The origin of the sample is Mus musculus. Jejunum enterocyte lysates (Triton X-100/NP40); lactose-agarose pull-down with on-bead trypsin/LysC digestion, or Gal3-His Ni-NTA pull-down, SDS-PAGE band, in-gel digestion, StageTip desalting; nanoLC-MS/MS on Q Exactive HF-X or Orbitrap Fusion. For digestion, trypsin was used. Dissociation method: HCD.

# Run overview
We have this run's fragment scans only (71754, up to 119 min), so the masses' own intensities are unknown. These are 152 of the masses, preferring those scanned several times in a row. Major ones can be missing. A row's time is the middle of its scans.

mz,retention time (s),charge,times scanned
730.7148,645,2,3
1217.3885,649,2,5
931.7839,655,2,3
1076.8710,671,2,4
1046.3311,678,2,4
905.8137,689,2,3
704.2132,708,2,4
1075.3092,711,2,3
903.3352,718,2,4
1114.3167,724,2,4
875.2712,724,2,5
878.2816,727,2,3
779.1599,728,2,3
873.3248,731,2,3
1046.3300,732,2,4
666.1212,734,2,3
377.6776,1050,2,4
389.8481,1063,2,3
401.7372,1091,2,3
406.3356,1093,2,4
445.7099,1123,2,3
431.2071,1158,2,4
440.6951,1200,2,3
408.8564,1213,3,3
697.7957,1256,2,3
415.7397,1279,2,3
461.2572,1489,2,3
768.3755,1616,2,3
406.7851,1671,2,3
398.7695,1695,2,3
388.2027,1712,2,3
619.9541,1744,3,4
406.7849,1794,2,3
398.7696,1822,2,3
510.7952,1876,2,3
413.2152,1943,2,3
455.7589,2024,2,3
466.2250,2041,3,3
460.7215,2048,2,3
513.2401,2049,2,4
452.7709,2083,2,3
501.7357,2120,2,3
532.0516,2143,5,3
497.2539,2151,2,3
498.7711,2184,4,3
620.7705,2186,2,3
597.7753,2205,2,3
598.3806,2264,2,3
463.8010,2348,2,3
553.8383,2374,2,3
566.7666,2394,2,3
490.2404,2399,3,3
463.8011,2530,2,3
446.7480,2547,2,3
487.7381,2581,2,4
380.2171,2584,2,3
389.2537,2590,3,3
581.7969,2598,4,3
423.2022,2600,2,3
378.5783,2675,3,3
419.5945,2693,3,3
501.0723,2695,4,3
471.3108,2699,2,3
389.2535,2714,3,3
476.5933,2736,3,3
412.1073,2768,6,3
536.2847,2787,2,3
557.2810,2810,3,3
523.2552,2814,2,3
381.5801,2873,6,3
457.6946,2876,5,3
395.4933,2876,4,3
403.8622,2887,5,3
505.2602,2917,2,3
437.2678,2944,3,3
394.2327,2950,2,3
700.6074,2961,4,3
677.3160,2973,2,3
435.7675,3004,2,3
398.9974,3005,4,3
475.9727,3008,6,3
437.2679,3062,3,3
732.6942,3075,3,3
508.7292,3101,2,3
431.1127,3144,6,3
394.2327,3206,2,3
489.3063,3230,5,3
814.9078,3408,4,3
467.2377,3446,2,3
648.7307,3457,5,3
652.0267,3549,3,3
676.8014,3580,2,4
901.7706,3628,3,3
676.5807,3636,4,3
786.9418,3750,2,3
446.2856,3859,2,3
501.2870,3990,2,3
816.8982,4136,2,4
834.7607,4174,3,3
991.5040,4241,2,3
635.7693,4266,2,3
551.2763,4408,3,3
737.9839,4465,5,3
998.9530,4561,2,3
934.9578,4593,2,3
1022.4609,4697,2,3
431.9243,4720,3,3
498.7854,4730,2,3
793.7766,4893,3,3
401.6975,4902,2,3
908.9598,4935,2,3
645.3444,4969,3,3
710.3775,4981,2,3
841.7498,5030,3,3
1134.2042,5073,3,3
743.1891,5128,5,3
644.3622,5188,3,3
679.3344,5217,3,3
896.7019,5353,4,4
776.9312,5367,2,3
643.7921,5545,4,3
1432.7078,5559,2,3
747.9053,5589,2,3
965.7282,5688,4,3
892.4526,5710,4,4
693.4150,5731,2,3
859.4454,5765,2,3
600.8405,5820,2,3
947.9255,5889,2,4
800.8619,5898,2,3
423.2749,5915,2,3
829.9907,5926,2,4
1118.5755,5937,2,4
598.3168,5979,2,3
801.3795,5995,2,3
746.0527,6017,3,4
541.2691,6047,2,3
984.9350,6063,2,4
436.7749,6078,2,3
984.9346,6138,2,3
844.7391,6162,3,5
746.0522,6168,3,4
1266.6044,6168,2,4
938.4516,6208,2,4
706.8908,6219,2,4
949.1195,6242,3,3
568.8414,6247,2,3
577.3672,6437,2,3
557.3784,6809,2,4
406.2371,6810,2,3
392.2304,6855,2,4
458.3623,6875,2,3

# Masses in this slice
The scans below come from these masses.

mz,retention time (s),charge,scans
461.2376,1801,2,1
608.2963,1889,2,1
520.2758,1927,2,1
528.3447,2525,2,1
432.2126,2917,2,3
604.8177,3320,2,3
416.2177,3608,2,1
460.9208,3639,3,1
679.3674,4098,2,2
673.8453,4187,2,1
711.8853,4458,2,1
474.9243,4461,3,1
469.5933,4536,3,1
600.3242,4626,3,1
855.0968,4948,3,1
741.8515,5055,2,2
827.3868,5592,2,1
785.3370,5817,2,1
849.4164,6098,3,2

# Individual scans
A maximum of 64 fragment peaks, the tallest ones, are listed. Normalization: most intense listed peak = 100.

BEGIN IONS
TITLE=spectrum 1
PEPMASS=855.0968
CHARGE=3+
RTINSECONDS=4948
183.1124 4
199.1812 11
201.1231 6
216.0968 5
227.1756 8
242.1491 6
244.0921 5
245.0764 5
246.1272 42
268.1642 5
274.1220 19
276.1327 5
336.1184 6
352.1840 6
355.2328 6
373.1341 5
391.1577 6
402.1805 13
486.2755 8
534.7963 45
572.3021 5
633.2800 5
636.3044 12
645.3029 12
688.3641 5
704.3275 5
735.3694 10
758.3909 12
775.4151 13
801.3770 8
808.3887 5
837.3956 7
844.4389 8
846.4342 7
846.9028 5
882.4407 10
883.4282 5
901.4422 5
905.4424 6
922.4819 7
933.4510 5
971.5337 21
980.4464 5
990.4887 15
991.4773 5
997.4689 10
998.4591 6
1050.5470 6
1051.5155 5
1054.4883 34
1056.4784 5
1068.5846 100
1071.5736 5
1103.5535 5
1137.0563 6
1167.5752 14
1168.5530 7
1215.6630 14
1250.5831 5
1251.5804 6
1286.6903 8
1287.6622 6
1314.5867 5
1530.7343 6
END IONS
Call: C[Carbamidomethyl]LQSGVLFQDEAFPPVSHSLGFK
Conf.: confident, 99%
Could also be: none
Fragment annotation: 688.3641 y(6), 775.4151 y(7), 971.5337 y(9), 486.2755 y(9)++, 1068.5846 y(10), 534.7963 y(10)++, 1215.6630 y(11), 1286.6903 y(12), 1530.7343 y(14), 274.1220 b(2), 402.1805 b(3), 645.3029 b(6), 758.3909 b(7), 905.4424 b(8), 1137.0563 y(21)-NH3++, 998.4591 b(18)-NH3++, 246.1272 a(2), 183.1124 internal SL-H2O, 201.1231 internal SL, 216.0968 internal QS, 242.1491 internal LQ, 244.0921 internal QD, 245.0764 internal DE, 276.1327 internal FQ, 373.1341 internal QDE
Probable second peptide in the scan: ILQSSSEVGYDAM[Oxidation]LGDFVNM[Oxidation]VEK, charge 3, m/z 855.40; its peaks: 227.1756 b(2), 355.2328 b(3), 636.3044 y(5), 735.3694 y(6), 844.4389 b(8), 882.4407 y(7), 997.4689 y(8), 1054.4883 y(9), 1167.5752 y(10), 1250.5831 b(12)

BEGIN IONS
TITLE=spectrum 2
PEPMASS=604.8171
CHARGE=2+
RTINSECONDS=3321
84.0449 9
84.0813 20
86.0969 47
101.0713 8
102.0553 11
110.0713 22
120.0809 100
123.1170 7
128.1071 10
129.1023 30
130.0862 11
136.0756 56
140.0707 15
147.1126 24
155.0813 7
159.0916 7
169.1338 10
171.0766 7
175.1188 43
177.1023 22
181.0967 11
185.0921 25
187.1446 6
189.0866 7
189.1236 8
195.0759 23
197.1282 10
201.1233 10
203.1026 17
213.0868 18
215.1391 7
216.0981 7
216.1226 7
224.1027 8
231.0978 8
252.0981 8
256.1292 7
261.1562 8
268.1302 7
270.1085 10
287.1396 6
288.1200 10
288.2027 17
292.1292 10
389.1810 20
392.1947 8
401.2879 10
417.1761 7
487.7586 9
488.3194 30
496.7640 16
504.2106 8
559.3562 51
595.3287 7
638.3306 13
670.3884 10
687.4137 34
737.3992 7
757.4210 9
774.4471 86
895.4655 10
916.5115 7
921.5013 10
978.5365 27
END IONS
Call: ETGFSQASLLR
Conf.: confident, 99%
Could also be: none
Fragment annotation: 175.1188 y(1), 288.2027 y(2), 401.2879 y(3), 488.3194 y(4), 559.3562 y(5), 687.4137 y(6), 774.4471 y(7), 978.5365 y(9), 231.0978 b(2), 288.1200 b(3), 670.3884 y(6)-NH3, 757.4210 y(7)-NH3, 213.0868 b(2)-H2O, 270.1085 b(3)-H2O, 417.1761 b(4)-H2O, 504.2106 b(5)-H2O, 102.0553 a(1), 203.1026 a(2), 201.1233 internal SL, 216.0981 internal SQ, 292.1292 internal GFS, 84.0449 immonium E-H2O, 86.0969 immonium L/I, 101.0713 immonium Q, 120.0809 immonium F

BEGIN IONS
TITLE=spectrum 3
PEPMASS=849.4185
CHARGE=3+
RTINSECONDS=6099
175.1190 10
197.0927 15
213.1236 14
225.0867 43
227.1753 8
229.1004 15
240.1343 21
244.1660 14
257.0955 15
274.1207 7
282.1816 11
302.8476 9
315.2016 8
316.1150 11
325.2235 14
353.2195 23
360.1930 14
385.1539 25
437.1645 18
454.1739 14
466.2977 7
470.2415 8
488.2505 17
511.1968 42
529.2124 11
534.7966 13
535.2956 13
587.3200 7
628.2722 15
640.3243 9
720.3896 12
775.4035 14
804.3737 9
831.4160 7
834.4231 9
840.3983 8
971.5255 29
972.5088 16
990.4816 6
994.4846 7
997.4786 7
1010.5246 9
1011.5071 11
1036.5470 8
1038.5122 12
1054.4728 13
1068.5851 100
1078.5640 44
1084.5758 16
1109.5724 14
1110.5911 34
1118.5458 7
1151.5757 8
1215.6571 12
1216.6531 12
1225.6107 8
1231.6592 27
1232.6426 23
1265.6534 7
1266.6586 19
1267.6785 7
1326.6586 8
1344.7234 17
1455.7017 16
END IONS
Call: C[Pyro-carbamidomethyl]LQSGVLFQDEAFPPVSHSLGFK
Conf.: tentative, 40%
Could also be: none
Fragment annotation: 775.4035 y(7), 971.5255 y(9), 1068.5851 y(10), 534.7966 y(10)++, 1215.6571 y(11), 257.0955 b(2), 385.1539 b(3), 529.2124 b(5), 628.2722 b(6), 454.1739 b(4)-H2O, 511.1968 b(5)-H2O, 229.1004 a(2), 316.1150 internal DEA, 535.2956 y(10)++ iso1, 1216.6531 y(11) iso1

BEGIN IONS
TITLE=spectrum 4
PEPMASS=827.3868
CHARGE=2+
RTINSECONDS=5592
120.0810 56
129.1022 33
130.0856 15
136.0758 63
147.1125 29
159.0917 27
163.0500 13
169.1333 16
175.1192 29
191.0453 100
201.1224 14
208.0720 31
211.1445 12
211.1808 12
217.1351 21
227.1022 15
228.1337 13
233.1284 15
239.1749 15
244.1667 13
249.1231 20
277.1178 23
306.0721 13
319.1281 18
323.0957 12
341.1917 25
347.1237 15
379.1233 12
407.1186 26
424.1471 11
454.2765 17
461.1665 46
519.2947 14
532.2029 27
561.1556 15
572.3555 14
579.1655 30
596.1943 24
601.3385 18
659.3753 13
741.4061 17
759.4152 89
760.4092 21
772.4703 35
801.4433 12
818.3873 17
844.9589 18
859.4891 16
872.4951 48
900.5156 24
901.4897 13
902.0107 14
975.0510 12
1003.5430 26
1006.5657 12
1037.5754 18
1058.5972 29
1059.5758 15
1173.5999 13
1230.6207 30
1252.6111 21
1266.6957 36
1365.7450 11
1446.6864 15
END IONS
Call: no peptide assigned

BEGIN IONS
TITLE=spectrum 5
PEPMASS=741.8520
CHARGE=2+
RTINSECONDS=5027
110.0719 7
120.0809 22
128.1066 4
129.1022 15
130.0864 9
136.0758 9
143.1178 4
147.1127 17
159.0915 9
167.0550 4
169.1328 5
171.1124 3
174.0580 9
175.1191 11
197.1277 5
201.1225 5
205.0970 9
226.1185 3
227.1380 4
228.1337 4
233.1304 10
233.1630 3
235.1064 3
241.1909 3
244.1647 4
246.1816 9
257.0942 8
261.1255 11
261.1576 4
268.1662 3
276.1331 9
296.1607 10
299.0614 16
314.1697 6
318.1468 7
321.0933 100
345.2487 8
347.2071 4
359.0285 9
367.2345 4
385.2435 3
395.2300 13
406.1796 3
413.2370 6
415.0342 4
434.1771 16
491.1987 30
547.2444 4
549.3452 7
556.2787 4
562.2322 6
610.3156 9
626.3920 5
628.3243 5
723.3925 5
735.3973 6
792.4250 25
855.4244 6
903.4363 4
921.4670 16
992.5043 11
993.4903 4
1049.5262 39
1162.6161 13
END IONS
Call: [Acetyl]-MM[Oxidation]LGAEGGEGFVVK
Conf.: fairly confident, 90%
Could also be: [Acetyl]-M[Oxidation]MLGAEGGEGFVVK, doubtful, 10%
Too few site-determining ions to place the modification firmly.
Fragment annotation for the leading candidate: 147.1127 y(1), 246.1816 y(2), 345.2487 y(3), 735.3973 y(7), 792.4250 y(8), 921.4670 y(9), 992.5043 y(10), 1049.5262 y(11), 1162.6161 y(12), 174.0580 b(1), 321.0933 b(2), 434.1771 b(3), 491.1987 b(4), 562.2322 b(5), 129.1022 y(1)-H2O, 130.0864 y(1)-NH3, 257.0942 b(2)-CH4SO, 406.1796 a(3), 143.1178 internal LG-CO, 171.1124 internal LG, 205.0970 internal GF, 233.1304 internal M[Oxidation]L-CO, 261.1255 internal M[Oxidation]L, 318.1468 internal M[Oxidation]LG, 120.0809 immonium F

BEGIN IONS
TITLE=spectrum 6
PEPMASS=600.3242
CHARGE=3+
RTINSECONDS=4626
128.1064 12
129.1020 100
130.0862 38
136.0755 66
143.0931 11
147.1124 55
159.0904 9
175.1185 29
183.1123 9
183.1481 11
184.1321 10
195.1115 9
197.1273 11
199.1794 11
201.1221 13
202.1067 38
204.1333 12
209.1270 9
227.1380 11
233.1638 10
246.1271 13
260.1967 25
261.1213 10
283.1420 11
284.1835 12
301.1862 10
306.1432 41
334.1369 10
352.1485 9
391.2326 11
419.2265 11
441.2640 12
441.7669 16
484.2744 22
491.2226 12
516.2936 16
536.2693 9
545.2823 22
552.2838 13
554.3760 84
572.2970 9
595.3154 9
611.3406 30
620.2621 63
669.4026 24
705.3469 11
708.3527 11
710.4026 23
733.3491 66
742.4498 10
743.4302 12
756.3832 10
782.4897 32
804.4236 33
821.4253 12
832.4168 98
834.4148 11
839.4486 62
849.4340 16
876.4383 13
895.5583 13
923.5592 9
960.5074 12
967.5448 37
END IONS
Call: [Acetyl]-RYEEIVKEVSTYIK
Conf.: leaning, 80%
Could also be: none
Fragment annotation: 147.1124 y(1), 260.1967 y(2), 611.3406 y(5), 710.4026 y(6), 839.4486 y(7), 967.5448 y(8), 484.2744 y(8)++, 491.2226 b(3), 620.2621 b(4), 733.3491 b(5), 832.4168 b(6), 960.5074 b(7), 545.2823 b(8)++, 129.1020 y(1)-H2O, 130.0862 y(1)-NH3, 536.2693 b(8)-H2O++, 804.4236 a(6), 334.1369 internal STY-H2O, 352.1485 internal STY, 136.0755 immonium Y

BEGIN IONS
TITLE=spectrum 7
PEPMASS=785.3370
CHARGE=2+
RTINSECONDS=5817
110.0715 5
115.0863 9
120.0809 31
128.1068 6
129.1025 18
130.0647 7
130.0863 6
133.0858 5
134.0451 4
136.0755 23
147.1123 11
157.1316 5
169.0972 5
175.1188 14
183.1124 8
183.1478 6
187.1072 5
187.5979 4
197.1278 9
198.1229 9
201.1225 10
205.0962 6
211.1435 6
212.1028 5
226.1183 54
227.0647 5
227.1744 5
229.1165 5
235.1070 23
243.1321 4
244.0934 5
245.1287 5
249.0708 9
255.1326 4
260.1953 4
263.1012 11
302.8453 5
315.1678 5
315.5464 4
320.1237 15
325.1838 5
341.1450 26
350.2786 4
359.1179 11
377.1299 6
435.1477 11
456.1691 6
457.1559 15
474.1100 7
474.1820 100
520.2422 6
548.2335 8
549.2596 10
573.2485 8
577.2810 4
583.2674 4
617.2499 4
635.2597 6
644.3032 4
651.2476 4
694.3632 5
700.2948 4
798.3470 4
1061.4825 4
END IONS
Call: DFGDLSFTNVPQDD
Conf.: confident, 99%
Could also be: none
Fragment annotation: 134.0451 y(1), 249.0708 y(2), 377.1299 y(3), 474.1820 y(4), 573.2485 y(5), 263.1012 b(2), 320.1237 b(3), 435.1477 b(4), 548.2335 b(5), 635.2597 b(6), 359.1179 y(3)-H2O, 456.1691 y(4)-H2O, 457.1559 y(4)-NH3, 617.2499 b(6)-H2O, 235.1070 a(2), 520.2422 a(5), 183.1124 internal LS-H2O, 197.1278 internal VP, 198.1229 internal PQ-CO, 201.1225 internal LS, 205.0962 internal FG, 226.1183 internal PQ, 229.1165 internal DL, 244.0934 internal QD, 315.1678 internal TNV, 325.1838 internal VPQ, 341.1450 internal PQD, 120.0809 immonium F

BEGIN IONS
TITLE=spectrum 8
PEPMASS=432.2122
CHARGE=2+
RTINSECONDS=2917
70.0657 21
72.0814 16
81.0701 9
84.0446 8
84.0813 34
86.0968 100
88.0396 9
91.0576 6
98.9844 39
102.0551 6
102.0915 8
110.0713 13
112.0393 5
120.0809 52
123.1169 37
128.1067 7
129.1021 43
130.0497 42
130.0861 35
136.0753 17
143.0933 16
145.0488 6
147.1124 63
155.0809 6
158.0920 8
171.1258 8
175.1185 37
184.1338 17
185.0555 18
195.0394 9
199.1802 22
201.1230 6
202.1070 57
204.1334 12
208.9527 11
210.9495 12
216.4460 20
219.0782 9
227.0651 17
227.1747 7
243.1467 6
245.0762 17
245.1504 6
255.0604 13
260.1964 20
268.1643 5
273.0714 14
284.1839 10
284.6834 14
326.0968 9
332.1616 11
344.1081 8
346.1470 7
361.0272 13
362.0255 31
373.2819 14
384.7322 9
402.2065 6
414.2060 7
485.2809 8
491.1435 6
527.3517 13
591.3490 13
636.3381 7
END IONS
Call: [Acetyl]-DDAM[Oxidation]LLK
Conf.: leaning, 65%
Could also be: none
Fragment annotation: 147.1124 y(1), 260.1964 y(2), 373.2819 y(3), 591.3490 y(5), 273.0714 b(2), 344.1081 b(3), 491.1435 b(4), 129.1021 y(1)-H2O, 130.0861 y(1)-NH3, 527.3517 y(5)-CH4SO, 255.0604 b(2)-H2O, 326.0968 b(3)-H2O, 130.0497 a(1), 245.0762 a(2), 332.1616 internal AM[Oxidation]L, 84.0813 immonium K-NH3, 86.0968 immonium L/I, 88.0396 immonium D

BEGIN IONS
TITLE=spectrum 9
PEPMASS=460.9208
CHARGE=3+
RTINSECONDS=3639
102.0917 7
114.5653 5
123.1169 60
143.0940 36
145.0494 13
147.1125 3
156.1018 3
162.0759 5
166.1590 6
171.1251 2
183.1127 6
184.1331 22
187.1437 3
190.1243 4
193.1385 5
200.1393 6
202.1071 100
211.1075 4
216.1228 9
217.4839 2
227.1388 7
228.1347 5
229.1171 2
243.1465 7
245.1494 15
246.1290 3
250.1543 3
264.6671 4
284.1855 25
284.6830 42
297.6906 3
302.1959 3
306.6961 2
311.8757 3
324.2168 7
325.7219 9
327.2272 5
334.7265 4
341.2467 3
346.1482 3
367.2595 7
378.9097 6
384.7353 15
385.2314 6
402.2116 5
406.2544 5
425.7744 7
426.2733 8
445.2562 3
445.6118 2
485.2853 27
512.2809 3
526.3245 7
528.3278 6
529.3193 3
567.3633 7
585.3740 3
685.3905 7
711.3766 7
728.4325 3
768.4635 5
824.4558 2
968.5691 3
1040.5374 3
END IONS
Call: LNLDTLAQHLDK
Conf.: fairly confident, 90%
Could also be: none
Fragment annotation: 147.1125 y(1), 512.2809 y(4), 711.3766 y(6), 824.4558 y(7), 1040.5374 y(9), 228.1347 b(2), 211.1075 b(2)-NH3, 200.1393 a(2)

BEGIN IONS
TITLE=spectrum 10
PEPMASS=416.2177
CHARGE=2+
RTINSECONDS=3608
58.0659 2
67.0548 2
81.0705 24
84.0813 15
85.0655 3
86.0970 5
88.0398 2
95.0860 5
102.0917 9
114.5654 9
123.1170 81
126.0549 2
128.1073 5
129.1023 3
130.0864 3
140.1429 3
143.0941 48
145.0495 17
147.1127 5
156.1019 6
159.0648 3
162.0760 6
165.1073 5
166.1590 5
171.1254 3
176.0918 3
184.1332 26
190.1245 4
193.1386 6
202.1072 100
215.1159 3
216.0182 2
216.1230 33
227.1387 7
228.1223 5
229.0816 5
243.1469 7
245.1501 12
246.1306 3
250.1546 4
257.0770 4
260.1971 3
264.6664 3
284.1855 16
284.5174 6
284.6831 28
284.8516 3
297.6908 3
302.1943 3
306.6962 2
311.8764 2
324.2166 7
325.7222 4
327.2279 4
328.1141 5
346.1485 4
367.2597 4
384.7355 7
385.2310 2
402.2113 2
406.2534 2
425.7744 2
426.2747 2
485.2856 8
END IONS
Call: not identified

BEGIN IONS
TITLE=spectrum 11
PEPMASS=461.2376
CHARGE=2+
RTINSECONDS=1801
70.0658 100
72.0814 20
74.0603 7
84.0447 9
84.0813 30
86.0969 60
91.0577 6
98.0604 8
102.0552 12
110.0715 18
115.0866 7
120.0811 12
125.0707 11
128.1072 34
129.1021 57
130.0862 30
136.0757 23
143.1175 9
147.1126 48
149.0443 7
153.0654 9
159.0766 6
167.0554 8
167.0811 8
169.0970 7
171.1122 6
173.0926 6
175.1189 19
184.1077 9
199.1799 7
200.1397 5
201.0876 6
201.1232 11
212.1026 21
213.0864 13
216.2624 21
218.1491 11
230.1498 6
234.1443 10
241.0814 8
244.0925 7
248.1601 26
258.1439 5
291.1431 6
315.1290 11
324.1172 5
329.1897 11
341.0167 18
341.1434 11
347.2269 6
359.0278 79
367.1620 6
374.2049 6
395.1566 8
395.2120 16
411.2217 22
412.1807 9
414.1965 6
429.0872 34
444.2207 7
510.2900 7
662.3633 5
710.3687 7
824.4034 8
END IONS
Call: PNEAVYTK
Conf.: confident, 99%
Could also be: none
Fragment annotation: 147.1126 y(1), 248.1601 y(2), 411.2217 y(3), 510.2900 y(4), 710.3687 y(6), 824.4034 y(7), 212.1026 b(2), 341.1434 b(3), 412.1807 b(4), 129.1021 y(1)-H2O, 130.0862 y(1)-NH3, 230.1498 y(2)-H2O, 324.1172 b(3)-NH3, 395.1566 b(4)-NH3, 184.1077 a(2), 315.1290 internal NEA, 414.1965 internal NEAV, 70.0658 immonium P, 72.0814 immonium V, 74.0603 immonium T, 84.0447 immonium E-H2O, 84.0813 immonium K-NH3, 102.0552 immonium E, 136.0757 immonium Y

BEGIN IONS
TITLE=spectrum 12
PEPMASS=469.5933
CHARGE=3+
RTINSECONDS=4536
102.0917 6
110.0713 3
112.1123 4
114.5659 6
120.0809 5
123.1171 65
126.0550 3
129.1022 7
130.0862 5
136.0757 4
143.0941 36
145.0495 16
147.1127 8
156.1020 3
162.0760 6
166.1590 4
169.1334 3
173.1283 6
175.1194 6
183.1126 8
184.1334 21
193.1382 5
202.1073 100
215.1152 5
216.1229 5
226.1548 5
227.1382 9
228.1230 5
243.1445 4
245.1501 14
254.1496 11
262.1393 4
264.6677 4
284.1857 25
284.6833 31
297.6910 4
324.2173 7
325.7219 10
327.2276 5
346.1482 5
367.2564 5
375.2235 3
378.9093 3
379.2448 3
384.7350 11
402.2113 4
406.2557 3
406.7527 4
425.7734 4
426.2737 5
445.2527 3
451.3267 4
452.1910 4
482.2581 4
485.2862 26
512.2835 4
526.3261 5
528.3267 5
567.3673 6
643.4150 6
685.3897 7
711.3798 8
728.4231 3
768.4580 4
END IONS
Call: [Delta:H(2)C(2)]-LNLDTLAQHLDK
Conf.: tentative, 40%
Could also be: none
Fragment annotation: 147.1127 y(1), 262.1393 y(2), 375.2235 y(3), 512.2835 y(4), 711.3798 y(6), 254.1496 b(2), 482.2581 b(4), 129.1022 y(1)-H2O, 130.0862 y(1)-NH3, 112.1123 a(1), 226.1548 a(2), 110.0713 immonium H

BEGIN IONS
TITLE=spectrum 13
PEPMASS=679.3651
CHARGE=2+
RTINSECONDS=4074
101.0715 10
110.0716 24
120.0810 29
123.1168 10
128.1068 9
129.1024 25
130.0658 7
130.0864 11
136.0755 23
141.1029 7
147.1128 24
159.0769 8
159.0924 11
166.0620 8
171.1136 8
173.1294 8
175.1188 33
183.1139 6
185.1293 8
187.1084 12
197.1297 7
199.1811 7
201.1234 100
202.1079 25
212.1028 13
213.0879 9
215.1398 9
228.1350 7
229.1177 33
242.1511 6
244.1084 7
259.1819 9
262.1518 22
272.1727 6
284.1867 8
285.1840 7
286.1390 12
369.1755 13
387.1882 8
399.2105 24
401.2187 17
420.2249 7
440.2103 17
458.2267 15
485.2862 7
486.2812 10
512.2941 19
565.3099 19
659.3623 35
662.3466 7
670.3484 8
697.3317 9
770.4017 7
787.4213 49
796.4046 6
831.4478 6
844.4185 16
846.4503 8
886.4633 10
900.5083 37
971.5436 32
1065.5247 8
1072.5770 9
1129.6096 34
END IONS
Call: DIGTAIQFLHSR
Conf.: confident, 99%
Could also be: none
Fragment annotation: 175.1188 y(1), 262.1518 y(2), 399.2105 y(3), 512.2941 y(4), 659.3623 y(5), 787.4213 y(6), 900.5083 y(7), 971.5436 y(8), 486.2812 y(8)++, 1072.5770 y(9), 1129.6096 y(10), 565.3099 y(10)++, 229.1177 b(2), 286.1390 b(3), 387.1882 b(4), 458.2267 b(5), 770.4017 y(6)-NH3, 369.1755 b(4)-H2O, 440.2103 b(5)-H2O, 201.1234 a(2), 159.0769 internal GT, 171.1136 internal IG, 185.1293 internal AI, 242.1511 internal IQ, 101.0715 immonium Q, 110.0716 immonium H, 120.0810 immonium F

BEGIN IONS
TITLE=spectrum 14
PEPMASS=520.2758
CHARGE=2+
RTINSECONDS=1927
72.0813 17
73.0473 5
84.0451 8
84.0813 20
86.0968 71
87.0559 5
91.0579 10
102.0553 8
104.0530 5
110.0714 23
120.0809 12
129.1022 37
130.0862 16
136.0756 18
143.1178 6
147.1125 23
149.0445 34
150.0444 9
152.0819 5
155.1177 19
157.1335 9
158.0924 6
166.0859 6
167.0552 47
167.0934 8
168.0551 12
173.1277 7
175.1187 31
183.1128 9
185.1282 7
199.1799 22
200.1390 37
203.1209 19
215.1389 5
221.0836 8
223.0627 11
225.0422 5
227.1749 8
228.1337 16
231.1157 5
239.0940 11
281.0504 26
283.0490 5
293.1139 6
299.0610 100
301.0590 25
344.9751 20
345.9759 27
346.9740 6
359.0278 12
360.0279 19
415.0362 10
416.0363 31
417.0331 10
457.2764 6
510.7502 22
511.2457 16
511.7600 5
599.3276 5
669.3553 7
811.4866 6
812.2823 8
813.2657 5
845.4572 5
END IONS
Call: unassigned

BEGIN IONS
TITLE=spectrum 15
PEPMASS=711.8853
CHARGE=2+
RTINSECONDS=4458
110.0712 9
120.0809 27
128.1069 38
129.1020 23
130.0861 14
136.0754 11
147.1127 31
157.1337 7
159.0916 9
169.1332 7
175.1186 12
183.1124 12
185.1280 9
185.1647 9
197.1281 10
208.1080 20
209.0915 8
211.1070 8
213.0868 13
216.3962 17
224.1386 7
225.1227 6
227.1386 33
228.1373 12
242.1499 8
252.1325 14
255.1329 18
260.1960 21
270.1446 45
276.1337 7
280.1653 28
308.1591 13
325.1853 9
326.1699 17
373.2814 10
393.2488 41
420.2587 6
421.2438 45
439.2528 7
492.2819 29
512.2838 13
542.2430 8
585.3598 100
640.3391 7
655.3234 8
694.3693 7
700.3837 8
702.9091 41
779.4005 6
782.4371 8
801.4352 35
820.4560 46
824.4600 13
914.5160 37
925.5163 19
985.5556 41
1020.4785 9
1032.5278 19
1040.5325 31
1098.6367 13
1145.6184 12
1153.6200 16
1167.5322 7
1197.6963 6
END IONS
Relative to scan 9, the neutral mass is about 42.02 Da heavier. Shared peaks include that scan's y(1), y(4), y(7) and y(9). Shifted by that mass: scan 9's b(2) to 270.1446.
Call: [Acetyl]-LNLDTLAQHLDK
Conf.: leaning, 70%
Could also be: none
Fragment annotation: 147.1127 y(1), 512.2838 y(4), 640.3391 y(5), 824.4600 y(7), 925.5163 y(8), 1040.5325 y(9), 1153.6200 y(10), 270.1446 b(2), 129.1020 y(1)-H2O, 130.0861 y(1)-NH3, 252.1325 b(2)-H2O, 694.3693 b(6)-H2O, 128.1069 a(1), 242.1499 a(2), 110.0712 immonium H

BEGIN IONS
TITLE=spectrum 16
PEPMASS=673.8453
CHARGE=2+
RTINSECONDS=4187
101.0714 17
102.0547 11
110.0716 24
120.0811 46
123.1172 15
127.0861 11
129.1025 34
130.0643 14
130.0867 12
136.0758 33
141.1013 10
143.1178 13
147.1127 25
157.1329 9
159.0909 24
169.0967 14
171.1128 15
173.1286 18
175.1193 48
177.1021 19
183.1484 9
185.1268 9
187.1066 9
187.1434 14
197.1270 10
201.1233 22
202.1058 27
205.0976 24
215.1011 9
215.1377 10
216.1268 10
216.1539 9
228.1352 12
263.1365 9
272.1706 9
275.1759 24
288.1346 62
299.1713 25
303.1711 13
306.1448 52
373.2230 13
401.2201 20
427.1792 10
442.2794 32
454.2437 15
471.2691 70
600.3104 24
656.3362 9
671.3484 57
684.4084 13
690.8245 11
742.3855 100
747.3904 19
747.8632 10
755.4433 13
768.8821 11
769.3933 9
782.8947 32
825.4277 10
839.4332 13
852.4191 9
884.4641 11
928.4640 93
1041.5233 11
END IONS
Call: GFTLWAAEPGAAR
Conf.: confident, 99%
Could also be: none
Fragment annotation: 175.1193 y(1), 471.2691 y(5), 600.3104 y(6), 671.3484 y(7), 742.3855 y(8), 928.4640 y(9), 205.0976 b(2), 306.1448 b(3), 747.3904 b(7), 454.2437 y(5)-NH3, 288.1346 b(3)-H2O, 401.2201 b(4)-H2O, 177.1021 a(2), 187.1434 internal TL-CO, 197.1270 internal TL-H2O, 215.1377 internal TL, 102.0547 immonium E, 120.0811 immonium F, 159.0909 immonium W

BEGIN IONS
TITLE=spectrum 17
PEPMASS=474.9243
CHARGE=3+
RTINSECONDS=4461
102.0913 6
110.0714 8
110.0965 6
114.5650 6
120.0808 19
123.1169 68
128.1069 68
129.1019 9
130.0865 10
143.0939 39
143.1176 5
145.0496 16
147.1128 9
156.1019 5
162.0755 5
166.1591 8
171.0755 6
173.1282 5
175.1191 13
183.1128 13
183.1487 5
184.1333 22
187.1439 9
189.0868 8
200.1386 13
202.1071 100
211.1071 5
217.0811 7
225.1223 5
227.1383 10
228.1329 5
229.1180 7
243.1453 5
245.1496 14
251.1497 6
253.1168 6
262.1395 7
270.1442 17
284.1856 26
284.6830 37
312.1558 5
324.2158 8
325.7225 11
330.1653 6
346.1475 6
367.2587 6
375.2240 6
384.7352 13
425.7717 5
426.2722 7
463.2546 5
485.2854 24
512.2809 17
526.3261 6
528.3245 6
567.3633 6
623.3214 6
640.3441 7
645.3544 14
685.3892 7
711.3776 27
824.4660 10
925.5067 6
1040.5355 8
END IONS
Relative to scan 9, this peptide measures about 42.01 Da heavier. Recurring here: that scan's y(1), y(4), y(6), y(7) and y(9). Moved by the same mass: that scan's b(2) to 270.1442.
Call: [Acetyl]-LNLDTLAQHLDK
Conf.: leaning, 75%
Could also be: none
Fragment annotation: 147.1128 y(1), 262.1395 y(2), 375.2240 y(3), 512.2809 y(4), 640.3441 y(5), 711.3776 y(6), 824.4660 y(7), 925.5067 y(8), 463.2546 y(8)++, 1040.5355 y(9), 156.1019 b(1), 270.1442 b(2), 129.1019 y(1)-H2O, 130.0865 y(1)-NH3, 253.1168 b(2)-NH3, 128.1069 a(1), 312.1558 internal LDT-H2O, 330.1653 internal LDT, 110.0714 immonium H

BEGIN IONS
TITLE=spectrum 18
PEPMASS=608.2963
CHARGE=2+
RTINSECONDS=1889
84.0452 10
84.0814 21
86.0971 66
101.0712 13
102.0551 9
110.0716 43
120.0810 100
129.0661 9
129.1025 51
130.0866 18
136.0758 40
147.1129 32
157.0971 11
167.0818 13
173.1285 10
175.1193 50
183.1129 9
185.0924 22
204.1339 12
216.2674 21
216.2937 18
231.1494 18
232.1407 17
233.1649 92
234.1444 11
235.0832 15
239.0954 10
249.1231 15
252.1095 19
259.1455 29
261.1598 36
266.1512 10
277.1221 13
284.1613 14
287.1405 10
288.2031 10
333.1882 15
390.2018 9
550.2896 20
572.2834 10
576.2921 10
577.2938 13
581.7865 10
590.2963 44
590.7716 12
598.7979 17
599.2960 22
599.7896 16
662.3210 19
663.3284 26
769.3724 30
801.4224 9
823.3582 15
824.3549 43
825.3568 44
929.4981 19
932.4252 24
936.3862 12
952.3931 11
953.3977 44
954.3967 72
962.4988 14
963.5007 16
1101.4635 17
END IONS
Call: PSVYGGAGGHGTR
Conf.: leaning, 65%
Could also be: none
Fragment annotation: 175.1193 y(1), 333.1882 y(3), 769.3724 y(9), 185.0924 b(2), 284.1613 b(3), 167.0818 b(2)-H2O, 266.1512 b(3)-H2O, 157.0971 a(2), 599.2960 precursor-H2O++, 599.7896 precursor-NH3++, 252.1095 internal GGH, 110.0716 immonium H, 136.0758 immonium Y

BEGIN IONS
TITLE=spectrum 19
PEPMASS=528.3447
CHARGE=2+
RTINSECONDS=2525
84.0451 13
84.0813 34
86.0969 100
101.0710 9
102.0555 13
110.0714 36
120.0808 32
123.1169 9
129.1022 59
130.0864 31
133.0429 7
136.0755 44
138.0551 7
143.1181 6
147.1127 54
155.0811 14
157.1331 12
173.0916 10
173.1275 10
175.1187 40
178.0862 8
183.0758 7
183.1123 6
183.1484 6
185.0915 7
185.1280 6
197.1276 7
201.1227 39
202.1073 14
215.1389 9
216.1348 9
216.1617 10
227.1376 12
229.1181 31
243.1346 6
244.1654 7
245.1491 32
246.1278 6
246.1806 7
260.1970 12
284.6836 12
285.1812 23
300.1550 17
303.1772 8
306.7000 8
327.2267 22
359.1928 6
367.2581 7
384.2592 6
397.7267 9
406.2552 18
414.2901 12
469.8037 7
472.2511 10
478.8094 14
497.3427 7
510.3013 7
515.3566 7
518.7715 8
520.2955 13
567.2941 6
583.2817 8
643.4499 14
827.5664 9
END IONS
Call: VEAIKAALLK
Conf.: confident, 99%
Could also be: none
Fragment annotation: 147.1127 y(1), 260.1970 y(2), 515.3566 y(5), 643.4499 y(6), 827.5664 y(8), 414.2901 y(8)++, 478.8094 y(9)++, 229.1181 b(2), 300.1550 b(3), 129.1022 y(1)-H2O, 130.0864 y(1)-NH3, 469.8037 y(9)-H2O++, 201.1227 a(2), 384.2592 internal AIKA, 84.0451 immonium E-H2O, 84.0813 immonium K-NH3, 86.0969 immonium L/I, 102.0555 immonium E

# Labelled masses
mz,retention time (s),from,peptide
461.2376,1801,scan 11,PNEAVYTK
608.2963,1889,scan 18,PSVYGGAGGHGTR (uncertain)
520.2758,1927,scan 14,not assigned
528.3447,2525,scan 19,VEAIKAALLK
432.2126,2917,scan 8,[Acetyl]-DDAM[Oxidation]LLK (uncertain)
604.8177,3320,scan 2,ETGFSQASLLR
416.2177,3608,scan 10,not assigned
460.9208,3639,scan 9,LNLDTLAQHLDK
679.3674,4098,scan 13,DIGTAIQFLHSR
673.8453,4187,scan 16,GFTLWAAEPGAAR
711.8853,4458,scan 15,[Acetyl]-LNLDTLAQHLDK (uncertain)
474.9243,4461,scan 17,[Acetyl]-LNLDTLAQHLDK (uncertain)
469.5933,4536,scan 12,[Delta:H(2)C(2)]-LNLDTLAQHLDK (only a guess)
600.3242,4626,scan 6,[Acetyl]-RYEEIVKEVSTYIK (uncertain)
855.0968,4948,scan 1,C[Carbamidomethyl]LQSGVLFQDEAFPPVSHSLGFK
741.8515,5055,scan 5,[Acetyl]-MM[Oxidation]LGAEGGEGFVVK (site uncertain)
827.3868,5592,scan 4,not assigned
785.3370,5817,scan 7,DFGDLSFTNVPQDD
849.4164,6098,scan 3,C[Pyro-carbamidomethyl]LQSGVLFQDEAFPPVSHSLGFK (only a guess)